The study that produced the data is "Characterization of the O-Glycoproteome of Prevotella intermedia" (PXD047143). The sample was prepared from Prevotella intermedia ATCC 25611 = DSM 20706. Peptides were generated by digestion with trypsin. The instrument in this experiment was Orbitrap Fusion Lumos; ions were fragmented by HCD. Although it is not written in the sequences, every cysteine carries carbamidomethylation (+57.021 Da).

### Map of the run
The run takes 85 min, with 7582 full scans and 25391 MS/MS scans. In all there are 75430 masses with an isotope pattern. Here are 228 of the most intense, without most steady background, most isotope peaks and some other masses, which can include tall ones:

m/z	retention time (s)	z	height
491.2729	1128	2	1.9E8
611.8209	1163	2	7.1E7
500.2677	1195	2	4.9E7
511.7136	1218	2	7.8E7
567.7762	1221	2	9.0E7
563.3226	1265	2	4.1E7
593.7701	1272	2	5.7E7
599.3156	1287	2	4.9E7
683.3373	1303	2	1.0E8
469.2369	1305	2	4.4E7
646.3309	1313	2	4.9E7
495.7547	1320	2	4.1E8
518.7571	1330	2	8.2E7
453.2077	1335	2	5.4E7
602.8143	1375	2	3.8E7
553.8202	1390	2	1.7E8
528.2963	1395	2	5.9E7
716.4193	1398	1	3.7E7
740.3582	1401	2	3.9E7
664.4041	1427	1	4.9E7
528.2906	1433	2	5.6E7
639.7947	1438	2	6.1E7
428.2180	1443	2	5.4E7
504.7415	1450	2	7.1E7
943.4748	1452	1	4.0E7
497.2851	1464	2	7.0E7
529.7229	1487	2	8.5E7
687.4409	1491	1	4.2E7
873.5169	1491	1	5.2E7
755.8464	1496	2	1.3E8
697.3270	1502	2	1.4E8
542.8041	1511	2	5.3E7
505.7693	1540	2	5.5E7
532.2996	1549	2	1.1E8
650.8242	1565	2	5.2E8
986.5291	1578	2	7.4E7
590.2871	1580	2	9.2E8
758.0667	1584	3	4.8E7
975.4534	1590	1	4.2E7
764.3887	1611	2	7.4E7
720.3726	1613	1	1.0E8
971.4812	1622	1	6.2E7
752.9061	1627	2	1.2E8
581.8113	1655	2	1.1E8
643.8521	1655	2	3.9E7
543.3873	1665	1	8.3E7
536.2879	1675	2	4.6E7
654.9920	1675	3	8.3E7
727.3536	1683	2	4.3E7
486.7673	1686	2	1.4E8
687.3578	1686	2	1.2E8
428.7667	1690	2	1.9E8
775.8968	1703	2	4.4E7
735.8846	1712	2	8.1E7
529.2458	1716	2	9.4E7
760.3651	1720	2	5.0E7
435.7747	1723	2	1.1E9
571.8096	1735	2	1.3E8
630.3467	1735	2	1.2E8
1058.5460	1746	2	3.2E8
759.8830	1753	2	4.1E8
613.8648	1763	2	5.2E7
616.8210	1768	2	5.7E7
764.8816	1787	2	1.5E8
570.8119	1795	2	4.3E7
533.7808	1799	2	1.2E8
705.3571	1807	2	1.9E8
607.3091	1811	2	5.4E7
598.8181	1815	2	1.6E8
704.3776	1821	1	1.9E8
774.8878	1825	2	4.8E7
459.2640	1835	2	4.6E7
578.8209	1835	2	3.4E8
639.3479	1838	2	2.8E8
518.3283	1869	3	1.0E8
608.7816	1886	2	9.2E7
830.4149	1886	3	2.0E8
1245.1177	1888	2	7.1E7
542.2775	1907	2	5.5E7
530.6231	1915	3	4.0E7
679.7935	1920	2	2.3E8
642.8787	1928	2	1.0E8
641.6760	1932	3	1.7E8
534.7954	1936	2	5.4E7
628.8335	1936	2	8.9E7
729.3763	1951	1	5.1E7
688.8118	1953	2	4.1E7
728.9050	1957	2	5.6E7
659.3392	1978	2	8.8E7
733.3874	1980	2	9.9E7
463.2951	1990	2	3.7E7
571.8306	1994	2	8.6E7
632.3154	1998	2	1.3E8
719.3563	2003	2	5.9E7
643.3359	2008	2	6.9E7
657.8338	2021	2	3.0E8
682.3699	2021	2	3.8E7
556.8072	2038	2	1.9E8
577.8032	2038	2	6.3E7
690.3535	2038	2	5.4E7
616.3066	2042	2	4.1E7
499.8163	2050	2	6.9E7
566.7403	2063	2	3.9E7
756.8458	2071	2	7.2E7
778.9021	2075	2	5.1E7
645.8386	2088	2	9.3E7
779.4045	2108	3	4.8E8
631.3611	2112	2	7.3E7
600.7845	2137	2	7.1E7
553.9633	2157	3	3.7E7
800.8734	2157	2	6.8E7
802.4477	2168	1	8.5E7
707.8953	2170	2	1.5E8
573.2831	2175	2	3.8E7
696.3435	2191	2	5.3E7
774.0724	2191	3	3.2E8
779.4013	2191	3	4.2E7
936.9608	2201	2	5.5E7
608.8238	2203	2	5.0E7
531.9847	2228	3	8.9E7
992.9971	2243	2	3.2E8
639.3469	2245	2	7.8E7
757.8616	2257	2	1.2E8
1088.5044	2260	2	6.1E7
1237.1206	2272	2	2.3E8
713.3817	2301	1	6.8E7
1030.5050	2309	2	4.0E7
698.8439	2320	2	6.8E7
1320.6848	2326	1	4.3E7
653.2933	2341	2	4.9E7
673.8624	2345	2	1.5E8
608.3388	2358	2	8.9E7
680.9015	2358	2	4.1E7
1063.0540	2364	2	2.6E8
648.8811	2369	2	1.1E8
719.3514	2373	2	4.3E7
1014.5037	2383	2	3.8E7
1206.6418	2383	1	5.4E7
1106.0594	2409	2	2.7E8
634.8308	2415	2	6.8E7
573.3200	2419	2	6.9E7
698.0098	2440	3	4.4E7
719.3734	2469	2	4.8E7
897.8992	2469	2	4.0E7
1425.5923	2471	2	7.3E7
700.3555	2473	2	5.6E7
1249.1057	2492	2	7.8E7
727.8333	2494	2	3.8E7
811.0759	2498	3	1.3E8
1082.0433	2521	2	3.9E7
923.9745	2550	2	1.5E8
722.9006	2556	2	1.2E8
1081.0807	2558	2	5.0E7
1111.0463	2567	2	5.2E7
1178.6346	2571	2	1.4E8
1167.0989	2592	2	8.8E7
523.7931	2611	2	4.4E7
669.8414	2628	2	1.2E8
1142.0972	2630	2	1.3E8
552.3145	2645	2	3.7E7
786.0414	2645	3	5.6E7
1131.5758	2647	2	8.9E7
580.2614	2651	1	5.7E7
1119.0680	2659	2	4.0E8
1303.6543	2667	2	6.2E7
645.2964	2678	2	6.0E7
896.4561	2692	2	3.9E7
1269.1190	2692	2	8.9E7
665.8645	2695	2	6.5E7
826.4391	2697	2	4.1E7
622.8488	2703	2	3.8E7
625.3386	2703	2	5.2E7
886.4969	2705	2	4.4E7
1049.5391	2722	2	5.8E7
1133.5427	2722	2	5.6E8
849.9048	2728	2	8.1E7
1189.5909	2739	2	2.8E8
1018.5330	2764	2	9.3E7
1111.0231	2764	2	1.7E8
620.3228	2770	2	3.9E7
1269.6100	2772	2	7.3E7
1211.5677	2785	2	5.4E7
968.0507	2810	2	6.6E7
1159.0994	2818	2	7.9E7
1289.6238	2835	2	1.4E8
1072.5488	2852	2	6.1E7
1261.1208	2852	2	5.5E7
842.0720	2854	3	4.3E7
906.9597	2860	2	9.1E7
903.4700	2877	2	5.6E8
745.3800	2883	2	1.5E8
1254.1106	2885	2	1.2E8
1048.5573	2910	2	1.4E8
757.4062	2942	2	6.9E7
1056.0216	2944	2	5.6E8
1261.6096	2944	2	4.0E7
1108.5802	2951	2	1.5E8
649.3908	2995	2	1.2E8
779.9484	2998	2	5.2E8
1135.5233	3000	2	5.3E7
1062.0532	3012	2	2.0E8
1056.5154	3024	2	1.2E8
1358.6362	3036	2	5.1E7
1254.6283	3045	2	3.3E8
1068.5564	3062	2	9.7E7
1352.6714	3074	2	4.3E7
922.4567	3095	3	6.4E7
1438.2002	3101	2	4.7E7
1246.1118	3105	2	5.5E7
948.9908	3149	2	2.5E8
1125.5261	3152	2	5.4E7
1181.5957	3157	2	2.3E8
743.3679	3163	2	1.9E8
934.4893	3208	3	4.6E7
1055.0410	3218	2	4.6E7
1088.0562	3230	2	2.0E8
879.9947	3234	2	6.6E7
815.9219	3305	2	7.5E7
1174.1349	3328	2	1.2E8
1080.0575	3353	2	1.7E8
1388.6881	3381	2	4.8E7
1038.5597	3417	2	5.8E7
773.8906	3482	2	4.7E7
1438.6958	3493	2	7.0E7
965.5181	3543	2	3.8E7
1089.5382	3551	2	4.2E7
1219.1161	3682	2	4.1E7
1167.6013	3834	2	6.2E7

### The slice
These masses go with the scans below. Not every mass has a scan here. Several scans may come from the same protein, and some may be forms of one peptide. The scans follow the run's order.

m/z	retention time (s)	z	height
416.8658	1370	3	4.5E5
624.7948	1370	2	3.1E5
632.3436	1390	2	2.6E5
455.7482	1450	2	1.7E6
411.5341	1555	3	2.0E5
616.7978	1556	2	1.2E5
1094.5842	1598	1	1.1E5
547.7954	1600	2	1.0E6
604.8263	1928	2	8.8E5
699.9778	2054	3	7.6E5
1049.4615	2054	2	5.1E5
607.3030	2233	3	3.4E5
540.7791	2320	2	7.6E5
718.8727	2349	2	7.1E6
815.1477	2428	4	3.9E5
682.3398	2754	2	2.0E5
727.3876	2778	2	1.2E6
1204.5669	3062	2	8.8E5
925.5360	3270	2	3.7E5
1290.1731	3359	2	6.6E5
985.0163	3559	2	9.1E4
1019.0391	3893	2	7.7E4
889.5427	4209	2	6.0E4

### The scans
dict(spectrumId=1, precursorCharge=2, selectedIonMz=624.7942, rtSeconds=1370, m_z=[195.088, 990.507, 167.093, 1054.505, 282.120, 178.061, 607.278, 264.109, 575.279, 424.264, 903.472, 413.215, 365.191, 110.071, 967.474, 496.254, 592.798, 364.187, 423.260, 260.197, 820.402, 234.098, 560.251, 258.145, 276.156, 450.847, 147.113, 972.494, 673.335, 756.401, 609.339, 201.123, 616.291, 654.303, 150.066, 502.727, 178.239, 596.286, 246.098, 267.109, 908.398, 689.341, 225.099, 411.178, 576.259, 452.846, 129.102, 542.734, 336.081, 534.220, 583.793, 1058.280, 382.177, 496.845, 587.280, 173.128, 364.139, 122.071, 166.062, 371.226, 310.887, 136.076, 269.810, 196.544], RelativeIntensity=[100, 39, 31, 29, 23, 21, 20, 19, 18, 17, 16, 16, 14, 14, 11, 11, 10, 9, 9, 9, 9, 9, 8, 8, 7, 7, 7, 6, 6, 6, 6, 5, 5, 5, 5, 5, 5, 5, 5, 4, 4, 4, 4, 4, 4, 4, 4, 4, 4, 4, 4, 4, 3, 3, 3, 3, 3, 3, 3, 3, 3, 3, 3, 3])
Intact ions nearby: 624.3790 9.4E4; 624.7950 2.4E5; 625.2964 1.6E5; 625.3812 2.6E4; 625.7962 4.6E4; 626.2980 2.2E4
Interpretation: GHSFFIM[Oxidation]HEK
Estimated confidence: 0.99
Fragment matches:
147.11  y1 +K
276.16  y2 +E
413.22  y3 +H
560.25  y4 +M[Oxidation]
673.34  y5 +I
820.40  y6 +F
967.47  y7 +F
1054.51  y8 +S
596.29  y9++ +H
195.09  b2 +GH
282.12  b3 +S
576.26  b5 +FF
689.34  b6 +I
129.10  y1-H2O
258.15  y2-H2O
496.25  y4-CH4SO
609.34  y5-CH4SO
756.40  y6-CH4SO
903.47  y7-CH4SO
990.51  y8-CH4SO
587.28  y9-H2O++
264.11  b3-H2O
411.18  b4-H2O
542.73  b9-H2O++
167.09  a2
592.80  precursor-CH4SO++
225.10  internal HS
267.11  internal HE
382.18  internal SFF
110.07  imm. H

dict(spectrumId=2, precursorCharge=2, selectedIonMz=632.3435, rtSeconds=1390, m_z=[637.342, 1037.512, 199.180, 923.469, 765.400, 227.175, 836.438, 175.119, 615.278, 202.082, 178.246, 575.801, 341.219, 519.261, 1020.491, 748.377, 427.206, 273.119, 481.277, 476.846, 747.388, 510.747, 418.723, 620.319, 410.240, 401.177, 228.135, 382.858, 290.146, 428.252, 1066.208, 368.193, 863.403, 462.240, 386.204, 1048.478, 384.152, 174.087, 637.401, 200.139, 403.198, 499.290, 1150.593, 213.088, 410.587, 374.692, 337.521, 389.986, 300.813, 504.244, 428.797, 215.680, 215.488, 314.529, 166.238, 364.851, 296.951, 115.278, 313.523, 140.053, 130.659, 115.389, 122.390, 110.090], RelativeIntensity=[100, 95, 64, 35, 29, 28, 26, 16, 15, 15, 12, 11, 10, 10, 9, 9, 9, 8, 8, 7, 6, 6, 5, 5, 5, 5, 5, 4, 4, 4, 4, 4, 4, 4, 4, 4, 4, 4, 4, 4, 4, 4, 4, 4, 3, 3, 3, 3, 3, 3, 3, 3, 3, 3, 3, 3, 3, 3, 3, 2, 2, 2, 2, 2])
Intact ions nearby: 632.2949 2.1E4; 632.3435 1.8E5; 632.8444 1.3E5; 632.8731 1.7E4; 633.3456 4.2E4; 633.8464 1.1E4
Interpretation: LINSAQPLHDR
Estimated confidence: 0.99
Fragment matches:
175.12  y1 +R
290.15  y2 +D
427.21  y3 +H
637.34  y5 +PL
765.40  y6 +Q
836.44  y7 +A
418.72  y7++
923.47  y8 +S
462.24  y8++
1037.51  y9 +N
519.26  y9++
1150.59  y10 +I
575.80  y10++
227.18  b2 +LI
341.22  b3 +N
428.25  b4 +S
499.29  b5 +A
273.12  y2-NH3
620.32  y5-NH3
747.39  y6-H2O
748.38  y6-NH3
374.69  y6-NH3++
1020.49  y9-NH3
510.75  y9-NH3++
410.24  b4-H2O
481.28  b5-H2O
199.18  a2
174.09  internal NS-CO
200.14  internal IN-CO
202.08  internal NS
228.14  internal IN
386.20  internal INSA
401.18  internal NSAQ

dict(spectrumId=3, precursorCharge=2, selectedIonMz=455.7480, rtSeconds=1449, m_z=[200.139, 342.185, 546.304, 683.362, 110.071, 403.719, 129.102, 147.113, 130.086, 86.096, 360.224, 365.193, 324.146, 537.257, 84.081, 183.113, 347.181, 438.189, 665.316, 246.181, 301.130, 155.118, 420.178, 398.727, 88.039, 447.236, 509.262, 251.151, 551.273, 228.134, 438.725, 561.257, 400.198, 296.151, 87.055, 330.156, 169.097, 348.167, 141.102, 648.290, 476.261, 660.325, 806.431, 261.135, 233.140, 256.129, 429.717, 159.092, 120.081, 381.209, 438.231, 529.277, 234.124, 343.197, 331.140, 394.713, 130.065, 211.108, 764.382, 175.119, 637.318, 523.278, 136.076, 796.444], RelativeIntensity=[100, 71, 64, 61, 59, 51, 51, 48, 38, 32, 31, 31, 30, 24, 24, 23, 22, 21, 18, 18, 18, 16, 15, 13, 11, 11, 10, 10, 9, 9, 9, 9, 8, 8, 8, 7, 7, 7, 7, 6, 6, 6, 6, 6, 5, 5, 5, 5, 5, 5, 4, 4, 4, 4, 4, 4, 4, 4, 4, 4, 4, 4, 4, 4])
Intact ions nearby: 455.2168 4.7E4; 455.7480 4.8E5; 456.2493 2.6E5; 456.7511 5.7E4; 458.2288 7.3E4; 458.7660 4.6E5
Interpretation: NLHWNVK
Estimated confidence: 0.99
Fragment matches:
147.11  y1 +K
246.18  y2 +V
360.22  y3 +N
546.30  y4 +W
683.36  y5 +H
342.19  y5++
796.44  y6 +L
398.73  y6++
228.13  b2 +NL
365.19  b3 +H
551.27  b4 +W
665.32  b5 +N
764.38  b6 +V
129.10  y1-H2O
130.09  y1-NH3
343.20  y3-NH3
529.28  y4-NH3
211.11  b2-NH3
347.18  b3-H2O
348.17  b3-NH3
648.29  b5-NH3
87.06  a1
200.14  a2
523.28  a4
637.32  a5
447.24  precursor-NH3++
251.15  internal LH
296.15  internal HW-CO
301.13  internal WN
324.15  internal HW
400.20  internal WNV
438.19  internal HWN
537.26  internal HWNV
84.08  imm. K-NH3
86.10  imm. L/I
110.07  imm. H
159.09  imm. W

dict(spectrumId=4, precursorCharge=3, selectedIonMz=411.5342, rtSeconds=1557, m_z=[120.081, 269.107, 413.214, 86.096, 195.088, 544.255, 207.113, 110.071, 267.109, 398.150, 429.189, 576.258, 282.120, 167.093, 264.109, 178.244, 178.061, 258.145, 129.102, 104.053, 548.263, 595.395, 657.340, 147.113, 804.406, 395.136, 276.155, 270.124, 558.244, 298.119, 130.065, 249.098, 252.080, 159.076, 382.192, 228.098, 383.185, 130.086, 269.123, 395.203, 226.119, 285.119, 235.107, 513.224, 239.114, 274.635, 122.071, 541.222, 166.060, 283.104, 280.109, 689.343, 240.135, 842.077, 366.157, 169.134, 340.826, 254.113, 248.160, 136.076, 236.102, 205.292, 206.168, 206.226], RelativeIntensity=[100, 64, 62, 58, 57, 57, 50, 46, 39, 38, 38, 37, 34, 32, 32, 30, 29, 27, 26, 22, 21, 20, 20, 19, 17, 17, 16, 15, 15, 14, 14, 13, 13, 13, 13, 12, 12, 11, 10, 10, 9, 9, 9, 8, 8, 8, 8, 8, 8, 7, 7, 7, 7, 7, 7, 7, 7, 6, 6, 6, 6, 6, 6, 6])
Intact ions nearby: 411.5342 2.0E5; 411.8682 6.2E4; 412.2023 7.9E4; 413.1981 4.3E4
Relative to scan 1, the neutral mass is about 15.99 Da lighter. The peaks in common include scan 1's b2, b3, b5, b6, y1, y2 and y3. Shifted by that mass: that scan's y4 to 544.26, y5 to 657.34, y6 to 804.41.
Interpretation: GHSFFIMHEK
Estimated confidence: 0.99
Fragment matches:
147.11  y1 +K
276.16  y2 +E
413.21  y3 +H
207.11  y3++
544.26  y4 +M
657.34  y5 +I
804.41  y6 +F
195.09  b2 +GH
282.12  b3 +S
429.19  b4 +F
576.26  b5 +F
689.34  b6 +I
129.10  y1-H2O
130.09  y1-NH3
258.15  y2-H2O
395.20  y3-H2O
264.11  b3-H2O
558.24  b5-H2O
167.09  a2
548.26  a5
235.11  internal SF
239.11  internal HE-CO
249.10  internal HE-H2O
267.11  internal HE
269.11  internal MH
382.19  internal IMH
398.15  internal MHE
86.10  imm. L/I
104.05  imm. M
110.07  imm. H
120.08  imm. F

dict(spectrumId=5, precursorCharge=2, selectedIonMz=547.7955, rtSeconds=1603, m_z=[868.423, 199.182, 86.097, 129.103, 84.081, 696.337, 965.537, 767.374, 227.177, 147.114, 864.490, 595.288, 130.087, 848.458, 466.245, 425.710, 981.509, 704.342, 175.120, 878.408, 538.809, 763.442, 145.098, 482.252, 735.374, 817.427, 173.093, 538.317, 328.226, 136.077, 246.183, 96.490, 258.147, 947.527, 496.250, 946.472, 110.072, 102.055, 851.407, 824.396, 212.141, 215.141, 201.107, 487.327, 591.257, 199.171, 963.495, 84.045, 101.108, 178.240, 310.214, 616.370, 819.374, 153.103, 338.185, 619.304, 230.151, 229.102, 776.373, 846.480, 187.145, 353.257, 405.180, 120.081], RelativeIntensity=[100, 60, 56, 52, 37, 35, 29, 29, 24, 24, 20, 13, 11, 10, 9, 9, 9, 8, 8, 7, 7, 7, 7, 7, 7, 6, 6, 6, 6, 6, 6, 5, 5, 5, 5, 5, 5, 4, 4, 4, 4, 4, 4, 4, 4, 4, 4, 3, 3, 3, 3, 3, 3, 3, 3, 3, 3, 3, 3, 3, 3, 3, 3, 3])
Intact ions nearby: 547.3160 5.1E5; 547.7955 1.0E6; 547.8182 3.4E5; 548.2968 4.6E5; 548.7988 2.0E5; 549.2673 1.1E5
Interpretation: LLTATEQYR
Estimated confidence: 0.99
Fragment matches:
175.12  y1 +R
338.19  y2 +Y
466.25  y3 +Q
595.29  y4 +E
696.34  y5 +T
767.37  y6 +A
868.42  y7 +T
981.51  y8 +L
227.18  b2 +LL
328.23  b3 +T
425.71  y7-H2O++
963.50  y8-H2O
482.25  y8-H2O++
310.21  b3-H2O
199.18  a2
145.10  internal TA-CO
173.09  internal TA
187.15  internal LT-CO
215.14  internal LT
84.05  imm. E-H2O
86.10  imm. L/I
102.06  imm. E
136.08  imm. Y
Probable second peptide in the scan: KTTFEQLVK/2 at m/z 547.32, with y1 147.11, b2 230.15, y2 246.18, y4 487.33, y5 616.37, b6 735.37, y6 763.44, b7 848.46, y7 864.49, b8 947.53, y8 965.54

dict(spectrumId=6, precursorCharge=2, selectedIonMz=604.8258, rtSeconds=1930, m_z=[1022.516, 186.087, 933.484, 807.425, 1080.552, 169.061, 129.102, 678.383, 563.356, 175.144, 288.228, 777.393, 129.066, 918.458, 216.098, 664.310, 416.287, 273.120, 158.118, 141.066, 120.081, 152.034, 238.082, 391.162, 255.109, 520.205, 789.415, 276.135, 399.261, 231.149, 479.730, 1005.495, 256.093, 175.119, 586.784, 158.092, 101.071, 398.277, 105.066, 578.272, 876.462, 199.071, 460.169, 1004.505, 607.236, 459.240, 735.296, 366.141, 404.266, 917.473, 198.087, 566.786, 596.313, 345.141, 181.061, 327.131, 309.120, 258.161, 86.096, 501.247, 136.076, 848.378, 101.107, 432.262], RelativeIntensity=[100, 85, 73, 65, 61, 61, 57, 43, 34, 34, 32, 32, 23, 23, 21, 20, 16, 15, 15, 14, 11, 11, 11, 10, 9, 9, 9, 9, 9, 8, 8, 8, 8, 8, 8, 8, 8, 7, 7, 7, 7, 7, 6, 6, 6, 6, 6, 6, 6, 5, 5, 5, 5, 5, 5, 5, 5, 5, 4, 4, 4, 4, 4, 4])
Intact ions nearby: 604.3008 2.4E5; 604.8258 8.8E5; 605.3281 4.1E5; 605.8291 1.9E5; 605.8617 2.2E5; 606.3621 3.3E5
Interpretation: KFGVIYYYR
Estimated confidence: 0.99
Fragment matches:
175.12  y1 +R
501.25  y3 +YY
664.31  y4 +Y
777.39  y5 +I
876.46  y6 +V
933.48  y7 +G
1080.55  y8 +F
432.26  b4
158.09  y1-NH3
258.16  b2-H2O
101.11  a1
404.27  a4
596.31  precursor-NH3++
86.10  imm. L/I
120.08  imm. F
136.08  imm. Y

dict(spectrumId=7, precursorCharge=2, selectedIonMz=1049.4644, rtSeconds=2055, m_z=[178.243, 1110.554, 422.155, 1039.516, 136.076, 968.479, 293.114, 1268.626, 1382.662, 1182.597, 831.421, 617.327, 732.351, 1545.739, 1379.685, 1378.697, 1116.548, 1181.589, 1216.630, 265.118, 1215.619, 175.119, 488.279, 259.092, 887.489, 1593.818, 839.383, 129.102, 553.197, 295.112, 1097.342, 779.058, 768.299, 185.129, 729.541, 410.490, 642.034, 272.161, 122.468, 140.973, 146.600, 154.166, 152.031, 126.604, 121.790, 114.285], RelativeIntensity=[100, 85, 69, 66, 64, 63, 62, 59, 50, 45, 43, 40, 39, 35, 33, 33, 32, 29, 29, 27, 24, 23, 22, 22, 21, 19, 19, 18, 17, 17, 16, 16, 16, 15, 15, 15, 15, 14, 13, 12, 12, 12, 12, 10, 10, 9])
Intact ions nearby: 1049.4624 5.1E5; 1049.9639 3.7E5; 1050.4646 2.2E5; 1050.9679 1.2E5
Interpretation: YEEMYNSAAAHVDEIAER
Estimated confidence: 0.99
Fragment matches:
175.12  y1 +R
488.28  y4 +IAE
617.33  y5 +E
732.35  y6 +D
831.42  y7 +V
968.48  y8 +H
1039.52  y9 +A
1110.55  y10 +A
1181.59  y11 +A
1268.63  y12 +S
1382.66  y13 +N
1545.74  y14 +Y
293.11  b2 +YE
422.16  b3 +E
553.20  b4 +M
265.12  a2
259.09  internal EE
295.11  internal MY
136.08  imm. Y
Probable second peptide in the scan: LASYADVYVNDAFGTAHRK/2 at m/z 1049.52, with b2 185.13, b3 272.16, y8 887.49, y10 1116.55, y11 1215.62

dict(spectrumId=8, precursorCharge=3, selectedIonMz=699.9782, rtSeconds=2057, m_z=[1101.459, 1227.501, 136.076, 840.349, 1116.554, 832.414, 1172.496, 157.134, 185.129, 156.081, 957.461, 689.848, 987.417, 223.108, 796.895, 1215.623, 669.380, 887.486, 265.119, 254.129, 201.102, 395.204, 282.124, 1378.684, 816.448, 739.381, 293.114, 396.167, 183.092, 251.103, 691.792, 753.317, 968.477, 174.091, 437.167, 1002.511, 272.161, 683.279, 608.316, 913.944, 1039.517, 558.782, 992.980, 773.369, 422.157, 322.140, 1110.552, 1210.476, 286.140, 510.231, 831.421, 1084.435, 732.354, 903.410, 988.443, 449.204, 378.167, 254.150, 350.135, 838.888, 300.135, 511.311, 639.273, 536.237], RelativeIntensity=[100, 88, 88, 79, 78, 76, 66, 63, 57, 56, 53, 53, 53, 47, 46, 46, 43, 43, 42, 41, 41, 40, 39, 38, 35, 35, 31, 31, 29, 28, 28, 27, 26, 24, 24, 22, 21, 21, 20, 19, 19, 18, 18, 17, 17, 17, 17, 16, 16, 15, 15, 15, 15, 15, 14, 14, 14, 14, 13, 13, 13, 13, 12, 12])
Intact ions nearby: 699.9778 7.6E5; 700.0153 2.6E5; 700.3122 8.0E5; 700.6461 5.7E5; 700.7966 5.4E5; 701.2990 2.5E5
Same neutral mass as scan 7, in a different charge state and at about the same time. The peaks in common include that scan's b2, b3, y6, y7, y8, y9 and y10.
Interpretation: YEEMYNSAAAHVDEIAER
Estimated confidence: 0.90
Fragment matches:
732.35  y6
831.42  y7 +V
968.48  y8 +H
1039.52  y9 +A
1110.55  y10 +A
773.37  y14++
838.89  y15++ +M
903.41  y16++ +E
293.11  b2 +YE
422.16  b3 +E
265.12  a2
136.08  imm. Y

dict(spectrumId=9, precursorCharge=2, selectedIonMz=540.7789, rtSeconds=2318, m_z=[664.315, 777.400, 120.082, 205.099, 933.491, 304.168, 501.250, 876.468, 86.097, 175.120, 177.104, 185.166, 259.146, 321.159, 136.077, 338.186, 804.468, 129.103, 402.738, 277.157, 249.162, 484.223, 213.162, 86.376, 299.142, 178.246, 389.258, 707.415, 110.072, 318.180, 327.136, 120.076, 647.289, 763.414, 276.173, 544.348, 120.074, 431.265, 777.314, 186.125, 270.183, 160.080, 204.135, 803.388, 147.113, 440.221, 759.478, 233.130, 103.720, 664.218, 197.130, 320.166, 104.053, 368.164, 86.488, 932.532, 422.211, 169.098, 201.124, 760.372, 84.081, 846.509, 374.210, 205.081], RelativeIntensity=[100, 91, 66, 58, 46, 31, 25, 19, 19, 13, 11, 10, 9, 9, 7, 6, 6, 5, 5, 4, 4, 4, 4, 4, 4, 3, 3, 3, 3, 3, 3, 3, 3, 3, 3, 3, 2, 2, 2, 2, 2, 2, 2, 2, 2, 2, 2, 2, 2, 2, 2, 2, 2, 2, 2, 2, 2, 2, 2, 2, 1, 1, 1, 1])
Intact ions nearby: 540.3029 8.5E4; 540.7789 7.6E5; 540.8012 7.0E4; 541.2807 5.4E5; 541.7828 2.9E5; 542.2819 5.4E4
Compared with scan 6, the neutral mass is about 128.09 Da lighter. Recurring here: scan 6's y1, y3, y4, y5, y6 and y7. Shifted by that mass: scan 6's b4 to 304.17 (b3 here).
Interpretation: FGVIYYYR
Estimated confidence: 0.99
Fragment matches:
175.12  y1 +R
338.19  y2 +Y
501.25  y3 +Y
664.32  y4 +Y
777.40  y5 +I
876.47  y6 +V
933.49  y7 +G
205.10  b2 +FG
304.17  b3 +V
321.16  y2-NH3
484.22  y3-NH3
647.29  y4-NH3
760.37  y5-NH3
177.10  a2
276.17  a3
185.17  internal VI-CO
213.16  internal VI
249.16  internal IY-CO
270.18  internal GVI
277.16  internal IY
299.14  internal YY-CO
327.14  internal YY
440.22  internal IYY
86.10  imm. L/I
120.08  imm. F
136.08  imm. Y

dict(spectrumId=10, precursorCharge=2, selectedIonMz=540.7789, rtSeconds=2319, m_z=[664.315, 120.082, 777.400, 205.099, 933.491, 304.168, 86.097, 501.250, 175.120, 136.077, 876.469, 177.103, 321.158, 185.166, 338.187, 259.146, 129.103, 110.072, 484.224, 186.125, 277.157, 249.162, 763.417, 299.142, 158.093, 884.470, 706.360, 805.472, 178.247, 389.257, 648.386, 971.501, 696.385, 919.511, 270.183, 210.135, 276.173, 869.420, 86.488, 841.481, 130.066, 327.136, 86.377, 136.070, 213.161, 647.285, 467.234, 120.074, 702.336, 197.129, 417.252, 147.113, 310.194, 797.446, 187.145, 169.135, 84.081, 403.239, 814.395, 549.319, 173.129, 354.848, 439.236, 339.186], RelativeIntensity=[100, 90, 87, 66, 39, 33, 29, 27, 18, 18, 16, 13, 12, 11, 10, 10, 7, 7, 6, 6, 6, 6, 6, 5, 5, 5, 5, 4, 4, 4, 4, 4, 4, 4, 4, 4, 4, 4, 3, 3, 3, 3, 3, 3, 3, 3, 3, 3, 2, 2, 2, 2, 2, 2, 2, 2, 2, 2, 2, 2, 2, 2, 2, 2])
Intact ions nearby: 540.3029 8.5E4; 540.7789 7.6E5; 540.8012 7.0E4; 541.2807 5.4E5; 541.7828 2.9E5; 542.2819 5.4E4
Same precursor as scan 9 and at about the same time. Shared peaks include scan 9's b3, y1, y2, y3, y4, y5, y6 and y7.
Interpretation: FGVIYYYR
Estimated confidence: 0.99
Fragment matches:
175.12  y1 +R
338.19  y2 +Y
501.25  y3 +Y
664.32  y4 +Y
777.40  y5 +I
876.47  y6 +V
933.49  y7 +G
205.10  b2 +FG
304.17  b3 +V
417.25  b4 +I
158.09  y1-NH3
321.16  y2-NH3
484.22  y3-NH3
647.29  y4-NH3
177.10  a2
276.17  a3
389.26  a4
185.17  internal VI-CO
213.16  internal VI
249.16  internal IY-CO
270.18  internal GVI
277.16  internal IY
299.14  internal YY-CO
327.14  internal YY
86.10  imm. L/I
120.08  imm. F
136.08  imm. Y

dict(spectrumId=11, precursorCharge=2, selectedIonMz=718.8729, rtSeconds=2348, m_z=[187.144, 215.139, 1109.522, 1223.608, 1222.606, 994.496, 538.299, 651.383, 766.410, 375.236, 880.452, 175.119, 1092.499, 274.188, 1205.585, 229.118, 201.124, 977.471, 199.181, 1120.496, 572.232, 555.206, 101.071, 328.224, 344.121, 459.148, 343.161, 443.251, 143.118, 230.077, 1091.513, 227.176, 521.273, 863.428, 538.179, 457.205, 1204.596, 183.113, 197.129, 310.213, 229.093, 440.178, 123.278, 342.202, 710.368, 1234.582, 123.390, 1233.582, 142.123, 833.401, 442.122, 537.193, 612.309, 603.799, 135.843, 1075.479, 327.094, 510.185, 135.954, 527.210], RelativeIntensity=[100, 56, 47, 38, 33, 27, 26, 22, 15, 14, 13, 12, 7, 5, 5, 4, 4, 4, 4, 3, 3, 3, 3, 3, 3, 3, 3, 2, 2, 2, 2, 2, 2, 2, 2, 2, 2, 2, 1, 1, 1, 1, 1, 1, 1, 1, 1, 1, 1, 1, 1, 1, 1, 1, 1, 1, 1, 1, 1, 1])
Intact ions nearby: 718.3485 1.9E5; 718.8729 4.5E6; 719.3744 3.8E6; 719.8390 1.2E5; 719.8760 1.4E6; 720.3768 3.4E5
Interpretation: TLLDNNDIYTVR
Estimated confidence: 0.99
Fragment matches:
175.12  y1 +R
274.19  y2 +V
375.24  y3 +T
538.30  y4 +Y
651.38  y5 +I
766.41  y6 +D
880.45  y7 +N
994.50  y8 +N
1109.52  y9 +D
1222.61  y10 +L
215.14  b2 +TL
328.22  b3 +L
443.25  b4 +D
521.27  y4-NH3
863.43  y7-NH3
977.47  y8-NH3
1091.51  y9-H2O
1092.50  y9-NH3
1204.60  y10-H2O
1205.59  y10-NH3
197.13  b2-H2O
310.21  b3-H2O
187.14  a2
183.11  internal TV-H2O
199.18  internal LL-CO
201.12  internal TV
227.18  internal LL
229.09  internal NN
229.12  internal LD
230.08  internal DN
342.20  internal LLD
343.16  internal LDN
344.12  internal DNN
457.21  internal LDNN
459.15  internal DNND
1223.61  y10 M+1

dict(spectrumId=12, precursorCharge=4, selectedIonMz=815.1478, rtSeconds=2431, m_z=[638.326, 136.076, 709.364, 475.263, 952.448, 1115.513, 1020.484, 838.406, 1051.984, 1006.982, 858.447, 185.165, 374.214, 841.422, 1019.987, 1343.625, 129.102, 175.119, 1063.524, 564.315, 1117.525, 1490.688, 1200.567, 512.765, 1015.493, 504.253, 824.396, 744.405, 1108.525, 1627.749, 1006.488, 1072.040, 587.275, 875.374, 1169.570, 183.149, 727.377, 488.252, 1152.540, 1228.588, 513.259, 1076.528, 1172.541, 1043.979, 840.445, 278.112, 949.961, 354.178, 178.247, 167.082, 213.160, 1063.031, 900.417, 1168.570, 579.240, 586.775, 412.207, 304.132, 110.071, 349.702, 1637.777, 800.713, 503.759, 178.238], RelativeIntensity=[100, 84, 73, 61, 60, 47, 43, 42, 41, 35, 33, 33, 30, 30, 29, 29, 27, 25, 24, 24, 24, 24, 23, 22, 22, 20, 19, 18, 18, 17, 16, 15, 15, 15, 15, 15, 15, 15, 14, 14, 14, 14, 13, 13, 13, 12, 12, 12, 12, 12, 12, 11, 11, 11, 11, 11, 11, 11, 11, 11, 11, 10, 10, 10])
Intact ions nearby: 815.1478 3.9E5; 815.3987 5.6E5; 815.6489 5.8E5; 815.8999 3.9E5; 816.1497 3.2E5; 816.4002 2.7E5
Interpretation: QGGKPIYNPSIGM[Oxidation]VATHFDIYNEAYTAQR
Estimated confidence: 0.99
Fragment matches:
175.12  y1 +R
374.21  y3 +AQ
475.26  y4 +T
638.33  y5 +Y
709.36  y6 +A
838.41  y7 +E
952.45  y8 +N
1115.51  y9 +Y
1228.59  y10 +I
1343.63  y11 +D
1490.69  y12 +F
1627.75  y13 +H
900.42  y15++ +AT
949.96  y16++ +V
1051.98  y18++ +GM[Oxidation]
1108.53  y19++ +I
1200.57  y21++ +PS
800.71  y21+++
744.41  b7
858.45  b8 +N
1015.49  b19++
1072.04  b20++ +I
1019.99  y18-CH4SO++
1076.53  y19-CH4SO++
1168.57  y21-CH4SO++
354.18  b4-NH3
564.32  b6-NH3
727.38  b7-NH3
841.42  b8-NH3
512.77  b10-H2O++
513.26  b10-NH3++
1006.49  b19-H2O++
1006.98  b19-NH3++
1063.03  b20-H2O++
1063.52  b20-NH3++
278.11  internal YN
304.13  internal GM[Oxidation]V
488.25  internal PIYN
110.07  imm. H
136.08  imm. Y
1020.48  y18-CH4SO++ M+1

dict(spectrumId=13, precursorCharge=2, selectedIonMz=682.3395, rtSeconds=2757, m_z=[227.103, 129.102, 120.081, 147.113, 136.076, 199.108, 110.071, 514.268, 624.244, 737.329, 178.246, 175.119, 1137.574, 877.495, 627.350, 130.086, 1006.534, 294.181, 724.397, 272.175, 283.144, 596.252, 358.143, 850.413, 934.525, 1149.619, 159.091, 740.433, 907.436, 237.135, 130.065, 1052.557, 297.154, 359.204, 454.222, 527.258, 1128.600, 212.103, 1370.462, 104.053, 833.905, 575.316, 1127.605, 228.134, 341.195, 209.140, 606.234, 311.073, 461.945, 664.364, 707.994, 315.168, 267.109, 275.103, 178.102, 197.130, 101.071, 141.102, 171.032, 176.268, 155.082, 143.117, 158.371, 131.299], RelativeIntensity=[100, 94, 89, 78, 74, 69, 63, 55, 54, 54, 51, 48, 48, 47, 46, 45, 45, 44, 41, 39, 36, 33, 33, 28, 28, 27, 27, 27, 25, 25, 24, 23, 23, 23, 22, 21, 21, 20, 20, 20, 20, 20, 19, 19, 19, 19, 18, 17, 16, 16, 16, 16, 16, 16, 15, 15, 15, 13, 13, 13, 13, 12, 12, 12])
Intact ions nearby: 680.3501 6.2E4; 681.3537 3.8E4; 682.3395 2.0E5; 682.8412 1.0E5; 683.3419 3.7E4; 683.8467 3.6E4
Interpretation: [Delta:H(2)C(2)]-EAMEHILGYFK
Estimated confidence: 0.90
Fragment matches:
147.11  y1 +K
294.18  y2 +F
514.27  y4 +GY
627.35  y5 +L
740.43  y6 +I
877.50  y7 +H
1006.53  y8 +E
1137.57  y9 +M
227.10  b2 +[Delta:H(2)C(2)]-EA
358.14  b3 +M
624.24  b5 +EH
737.33  b6 +I
850.41  b7 +L
907.44  b8 +G
454.22  b8++
129.10  y1-H2O
130.09  y1-NH3
606.23  b5-H2O
199.11  a2
596.25  a5
267.11  internal EH
104.05  imm. M
110.07  imm. H
120.08  imm. F
136.08  imm. Y

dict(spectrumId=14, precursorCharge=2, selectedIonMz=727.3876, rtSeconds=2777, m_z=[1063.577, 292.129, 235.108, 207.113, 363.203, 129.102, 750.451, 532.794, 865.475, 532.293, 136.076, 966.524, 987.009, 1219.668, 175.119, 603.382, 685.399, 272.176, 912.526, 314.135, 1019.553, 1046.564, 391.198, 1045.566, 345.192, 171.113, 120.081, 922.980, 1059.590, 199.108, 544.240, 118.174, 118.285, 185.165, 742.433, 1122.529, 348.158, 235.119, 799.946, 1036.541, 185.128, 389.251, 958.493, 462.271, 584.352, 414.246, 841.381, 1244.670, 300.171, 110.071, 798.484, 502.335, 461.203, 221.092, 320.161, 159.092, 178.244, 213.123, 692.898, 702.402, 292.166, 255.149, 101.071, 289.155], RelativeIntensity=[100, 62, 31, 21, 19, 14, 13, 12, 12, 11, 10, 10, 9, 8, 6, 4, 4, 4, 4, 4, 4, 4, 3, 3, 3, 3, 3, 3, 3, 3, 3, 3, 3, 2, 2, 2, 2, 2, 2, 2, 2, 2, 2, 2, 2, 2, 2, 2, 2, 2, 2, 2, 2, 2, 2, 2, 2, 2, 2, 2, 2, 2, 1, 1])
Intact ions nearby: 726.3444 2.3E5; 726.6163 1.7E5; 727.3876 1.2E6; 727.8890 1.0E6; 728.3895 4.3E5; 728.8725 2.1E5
Interpretation: AYGVPTDFTITIR
Estimated confidence: 0.99
Fragment matches:
175.12  y1 +R
389.25  y3 +TI
502.34  y4 +I
603.38  y5 +T
750.45  y6 +F
865.48  y7 +D
966.52  y8 +T
1063.58  y9 +P
532.29  y9++
1219.67  y11 +GV
235.11  b2 +AY
292.13  b3 +G
391.20  b4 +V
1045.57  y9-H2O
207.11  a2
363.20  a4
171.11  internal PT-CO
199.11  internal PT
221.09  internal YG
314.14  internal PTD
320.16  internal YGV
461.20  internal PTDF
120.08  imm. F
136.08  imm. Y
532.79  y9++ M+1
1046.56  y9-H2O M+1

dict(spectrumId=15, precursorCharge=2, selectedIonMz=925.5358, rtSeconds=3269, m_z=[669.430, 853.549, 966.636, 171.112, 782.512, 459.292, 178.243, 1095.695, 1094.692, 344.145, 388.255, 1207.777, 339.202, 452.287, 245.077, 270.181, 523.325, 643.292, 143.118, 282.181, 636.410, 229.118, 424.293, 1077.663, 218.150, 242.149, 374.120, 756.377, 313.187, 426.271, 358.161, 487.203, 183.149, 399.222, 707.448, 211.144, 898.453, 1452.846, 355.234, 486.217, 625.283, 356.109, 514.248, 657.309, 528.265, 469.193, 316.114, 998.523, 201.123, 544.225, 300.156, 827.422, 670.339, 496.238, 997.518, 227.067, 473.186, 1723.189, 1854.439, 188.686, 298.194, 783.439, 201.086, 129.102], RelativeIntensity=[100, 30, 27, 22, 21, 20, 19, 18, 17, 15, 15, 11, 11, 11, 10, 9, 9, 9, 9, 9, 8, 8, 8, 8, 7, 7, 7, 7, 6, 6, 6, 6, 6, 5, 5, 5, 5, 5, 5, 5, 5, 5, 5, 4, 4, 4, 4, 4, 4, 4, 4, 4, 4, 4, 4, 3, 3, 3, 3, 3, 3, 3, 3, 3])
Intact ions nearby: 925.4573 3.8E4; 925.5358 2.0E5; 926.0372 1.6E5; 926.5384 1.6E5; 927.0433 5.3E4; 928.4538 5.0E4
Interpretation: AVVEDELQLAIPIAGLAK
Estimated confidence: 0.99
Fragment matches:
218.15  y2 +AK
388.26  y4 +GL
459.29  y5 +A
669.43  y7 +PI
782.51  y8 +I
853.55  y9 +A
966.64  y10 +L
1094.69  y11 +Q
1207.78  y12 +L
171.11  b2 +AV
270.18  b3 +V
399.22  b4 +E
514.25  b5 +D
643.29  b6 +E
756.38  b7 +L
997.52  b9 +QL
129.10  y1-H2O
201.12  y2-NH3
1077.66  y11-NH3
496.24  b5-H2O
625.28  b6-H2O
143.12  a2
183.15  internal IP-CO
211.14  internal IP
227.07  internal ED-H2O
229.12  internal VE
242.15  internal LQ
245.08  internal ED
282.18  internal AIP
313.19  internal QLA
339.20  internal PIAG
344.15  internal VED
355.23  internal LQL
356.11  internal EDE-H2O
358.16  internal DEL
374.12  internal EDE
426.27  internal LQLA
452.29  internal PIAGL
473.19  internal VEDE
486.22  internal DELQ
487.20  internal EDEL
523.33  internal PIAGLA
998.52  b9 M+1
1095.70  y11 M+1

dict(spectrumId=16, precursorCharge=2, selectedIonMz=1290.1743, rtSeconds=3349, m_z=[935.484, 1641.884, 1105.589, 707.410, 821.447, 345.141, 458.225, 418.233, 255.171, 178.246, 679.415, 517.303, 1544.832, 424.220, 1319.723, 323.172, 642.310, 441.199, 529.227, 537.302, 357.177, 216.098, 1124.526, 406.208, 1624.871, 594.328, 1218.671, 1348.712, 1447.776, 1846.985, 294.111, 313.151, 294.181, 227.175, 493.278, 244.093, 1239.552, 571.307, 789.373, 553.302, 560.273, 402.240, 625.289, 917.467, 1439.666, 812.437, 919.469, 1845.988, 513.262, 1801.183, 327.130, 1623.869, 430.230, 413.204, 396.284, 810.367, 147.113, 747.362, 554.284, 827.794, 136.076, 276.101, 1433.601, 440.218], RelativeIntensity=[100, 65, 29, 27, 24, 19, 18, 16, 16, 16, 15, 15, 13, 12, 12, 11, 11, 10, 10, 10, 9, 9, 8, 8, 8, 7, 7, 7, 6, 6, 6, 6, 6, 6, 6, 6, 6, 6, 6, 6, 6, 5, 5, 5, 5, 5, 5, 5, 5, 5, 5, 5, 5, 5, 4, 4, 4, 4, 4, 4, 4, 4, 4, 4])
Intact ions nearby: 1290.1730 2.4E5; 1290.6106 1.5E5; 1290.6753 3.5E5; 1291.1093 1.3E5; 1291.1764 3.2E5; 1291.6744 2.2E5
Interpretation: TNELLYGFPPQTIGIPTNSELFK
Estimated confidence: 0.99
Fragment matches:
147.11  y1 +K
294.18  y2 +F
935.48  y8
1105.59  y10 +GI
1218.67  y11 +I
1319.72  y12 +T
1447.78  y13 +Q
1544.83  y14 +P
1641.88  y15 +P
821.45  y15++
1845.99  y17 +GF
216.10  b2 +TN
345.14  b3 +E
458.23  b4 +L
571.31  b5 +L
917.47  y8-H2O
1623.87  y15-H2O
1624.87  y15-NH3
812.44  y15-H2O++
327.13  b3-H2O
440.22  b4-H2O
441.20  b4-NH3
553.30  b5-H2O
554.28  b5-NH3
430.23  a4
227.18  internal LL
244.09  internal NE
313.15  internal PTN
323.17  internal PPQ
357.18  internal NEL
424.22  internal PPQT
529.23  internal PTNSE
537.30  internal PPQTI
594.33  internal PPQTIG
642.31  internal PTNSEL
136.08  imm. Y
1846.99  y17 M+1

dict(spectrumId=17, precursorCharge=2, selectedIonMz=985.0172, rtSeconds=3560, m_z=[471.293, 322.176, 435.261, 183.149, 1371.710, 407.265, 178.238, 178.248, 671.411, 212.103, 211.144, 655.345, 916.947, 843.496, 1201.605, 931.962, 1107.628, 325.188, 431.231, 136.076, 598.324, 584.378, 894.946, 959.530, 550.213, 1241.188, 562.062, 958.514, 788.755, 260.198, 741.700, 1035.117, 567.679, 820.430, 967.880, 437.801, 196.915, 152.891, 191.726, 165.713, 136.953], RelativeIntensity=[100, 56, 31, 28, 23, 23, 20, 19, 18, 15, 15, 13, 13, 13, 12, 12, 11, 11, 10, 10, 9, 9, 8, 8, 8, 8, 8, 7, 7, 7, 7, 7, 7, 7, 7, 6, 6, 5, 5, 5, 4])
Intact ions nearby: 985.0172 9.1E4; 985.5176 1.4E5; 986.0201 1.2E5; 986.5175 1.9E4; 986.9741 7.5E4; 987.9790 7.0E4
Interpretation: [Gln->pyro-Glu]-QLPLYGLNEDATSLPNIK
Estimated confidence: 0.99
Fragment matches:
260.20  y2 +IK
471.29  y4 +PN
584.38  y5 +L
671.41  y6 +S
843.50  y8 +AT
958.51  y9 +D
1201.61  y11 +NE
1371.71  y13 +GL
322.18  b3 +[Gln->pyro-Glu]-QLP
435.26  b4 +L
598.32  b5 +Y
655.35  b6 +G
407.27  a4
183.15  internal LP-CO
211.14  internal LP
212.10  internal PN
325.19  internal LPN
431.23  internal PLYG
136.08  imm. Y

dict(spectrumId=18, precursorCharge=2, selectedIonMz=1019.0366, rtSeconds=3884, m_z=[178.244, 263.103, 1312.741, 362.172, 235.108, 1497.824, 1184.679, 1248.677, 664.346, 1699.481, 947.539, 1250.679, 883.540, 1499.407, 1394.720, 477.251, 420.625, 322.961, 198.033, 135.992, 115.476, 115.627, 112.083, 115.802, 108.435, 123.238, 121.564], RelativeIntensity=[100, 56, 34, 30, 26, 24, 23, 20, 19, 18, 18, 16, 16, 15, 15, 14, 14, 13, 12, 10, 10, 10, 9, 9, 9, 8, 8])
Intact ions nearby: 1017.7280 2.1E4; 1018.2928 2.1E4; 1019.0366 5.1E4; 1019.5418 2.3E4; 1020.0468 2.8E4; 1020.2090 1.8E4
Interpretation: DFVINAGAGMIVAIAGTIM[Oxidation]R selected as M+1
Estimated confidence: 0.90
Fragment matches:
664.35  y6
947.54  y9 +VAI
1248.68  y12 +GMI
263.10  b2 +DF
362.17  b3 +V
883.54  y9-CH4SO
1184.68  y12-CH4SO
1312.74  y14-CH4SO
1497.82  y16-CH4SO
235.11  a2

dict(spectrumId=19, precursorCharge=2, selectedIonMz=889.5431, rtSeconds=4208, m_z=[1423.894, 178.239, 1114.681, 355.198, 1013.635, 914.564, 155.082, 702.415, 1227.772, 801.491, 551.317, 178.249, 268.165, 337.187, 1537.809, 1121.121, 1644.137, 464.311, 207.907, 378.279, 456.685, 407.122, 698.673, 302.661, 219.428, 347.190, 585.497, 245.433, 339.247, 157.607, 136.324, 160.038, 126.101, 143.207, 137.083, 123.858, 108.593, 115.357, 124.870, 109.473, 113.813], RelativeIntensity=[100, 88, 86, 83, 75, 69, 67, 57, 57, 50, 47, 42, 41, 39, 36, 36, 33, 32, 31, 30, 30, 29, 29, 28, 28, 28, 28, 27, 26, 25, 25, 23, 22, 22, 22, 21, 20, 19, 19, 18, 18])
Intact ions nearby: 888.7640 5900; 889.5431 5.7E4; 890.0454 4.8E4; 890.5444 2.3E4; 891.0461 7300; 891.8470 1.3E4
Interpretation: [Delta:H(2)C(2)]-AGISPVLTVLVATAQALK
Estimated confidence: 0.90
Fragment matches:
702.42  y7
801.49  y8 +V
914.56  y9 +L
1013.64  y10 +V
1114.68  y11 +T
1227.77  y12 +L
1423.89  y14 +PV
155.08  b2 +[Delta:H(2)C(2)]-AG
268.17  b3 +I
355.20  b4 +S
551.32  b6 +PV
337.19  b4-H2O

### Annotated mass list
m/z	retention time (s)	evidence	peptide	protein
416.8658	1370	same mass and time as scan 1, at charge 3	GHSFFIM[Oxidation]HEK	DNA starvation/stationary phase protection protein (A0A2G9IG00)
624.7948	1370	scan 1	GHSFFIM[Oxidation]HEK	DNA starvation/stationary phase protection protein (A0A2G9IG00)
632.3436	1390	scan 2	LINSAQPLHDR	Uncharacterized protein (A0A2M8M3R7)
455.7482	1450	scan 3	NLHWNVK	DNA starvation/stationary phase protection protein (A0A2G9IG00)
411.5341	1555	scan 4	GHSFFIMHEK	DNA starvation/stationary phase protection protein (A0A2G9IG00)
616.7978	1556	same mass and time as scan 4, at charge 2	GHSFFIMHEK	DNA starvation/stationary phase protection protein (A0A2G9IG00)
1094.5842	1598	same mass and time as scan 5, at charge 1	LLTATEQYR	Uncharacterized protein (A0A2M8M3R7)
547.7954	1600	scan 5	LLTATEQYR	Uncharacterized protein (A0A2M8M3R7)
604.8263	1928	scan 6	KFGVIYYYR	Uncharacterized protein (A0A2M8M3R7)
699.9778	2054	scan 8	YEEMYNSAAAHVDEIAER	DNA starvation/stationary phase protection protein (A0A2G9IG00)
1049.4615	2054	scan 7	YEEMYNSAAAHVDEIAER	DNA starvation/stationary phase protection protein (A0A2G9IG00)
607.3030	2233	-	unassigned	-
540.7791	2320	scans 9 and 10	FGVIYYYR	Uncharacterized protein (A0A2M8M3R7)
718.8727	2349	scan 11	TLLDNNDIYTVR	Uncharacterized protein (A0A2M8M3R7)
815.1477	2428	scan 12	QGGKPIYNPSIGM[Oxidation]VATHFDIYNEAYTAQR	Uncharacterized protein (A0A2M8M3R7)
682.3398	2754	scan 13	[Delta:H(2)C(2)]-EAMEHILGYFK	DNA starvation/stationary phase protection protein (A0A2G9IG00)
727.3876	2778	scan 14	AYGVPTDFTITIR	fhs
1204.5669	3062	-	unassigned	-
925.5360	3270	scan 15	AVVEDELQLAIPIAGLAK	uvrC
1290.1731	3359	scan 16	TNELLYGFPPQTIGIPTNSELFK	uvrC
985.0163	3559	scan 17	[Gln->pyro-Glu]-QLPLYGLNEDATSLPNIK	Uncharacterized protein (A0A2M8M3R7)
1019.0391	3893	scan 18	DFVINAGAGMIVAIAGTIM[Oxidation]R selected as M+1	fhs
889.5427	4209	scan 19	[Delta:H(2)C(2)]-AGISPVLTVLVATAQALK	fhs

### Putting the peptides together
- Scans 1, 3, 4, 7, 8 and 13: 4 peptides of DNA starvation/stationary phase protection protein (CTM58_00960, A0A2G9IG00). These scans cover residues 37-71 and 103-113 of its 169 residues.
- Scans 2, 5, 6, 9, 10, 11, 12 and 17: 7 peptides of Uncharacterized protein (CUB97_10755, A0A2M8M3R7). These scans cover residues 19-30, 38-57, 101-118, 140-168 and 217-225 of its 231 residues.
- Scans 14, 18 and 19: 3 peptides of Formate--tetrahydrofolate ligase (fhs, A0A2D3NBK1). These scans cover residues 317-334 and 499-531 of its 555 residues.
- Scans 15 and 16: 2 peptides of UvrABC system protein C (uvrC, A0A2D3LIG3). These scans cover residues 484-501 and 507-529 of its 611 residues.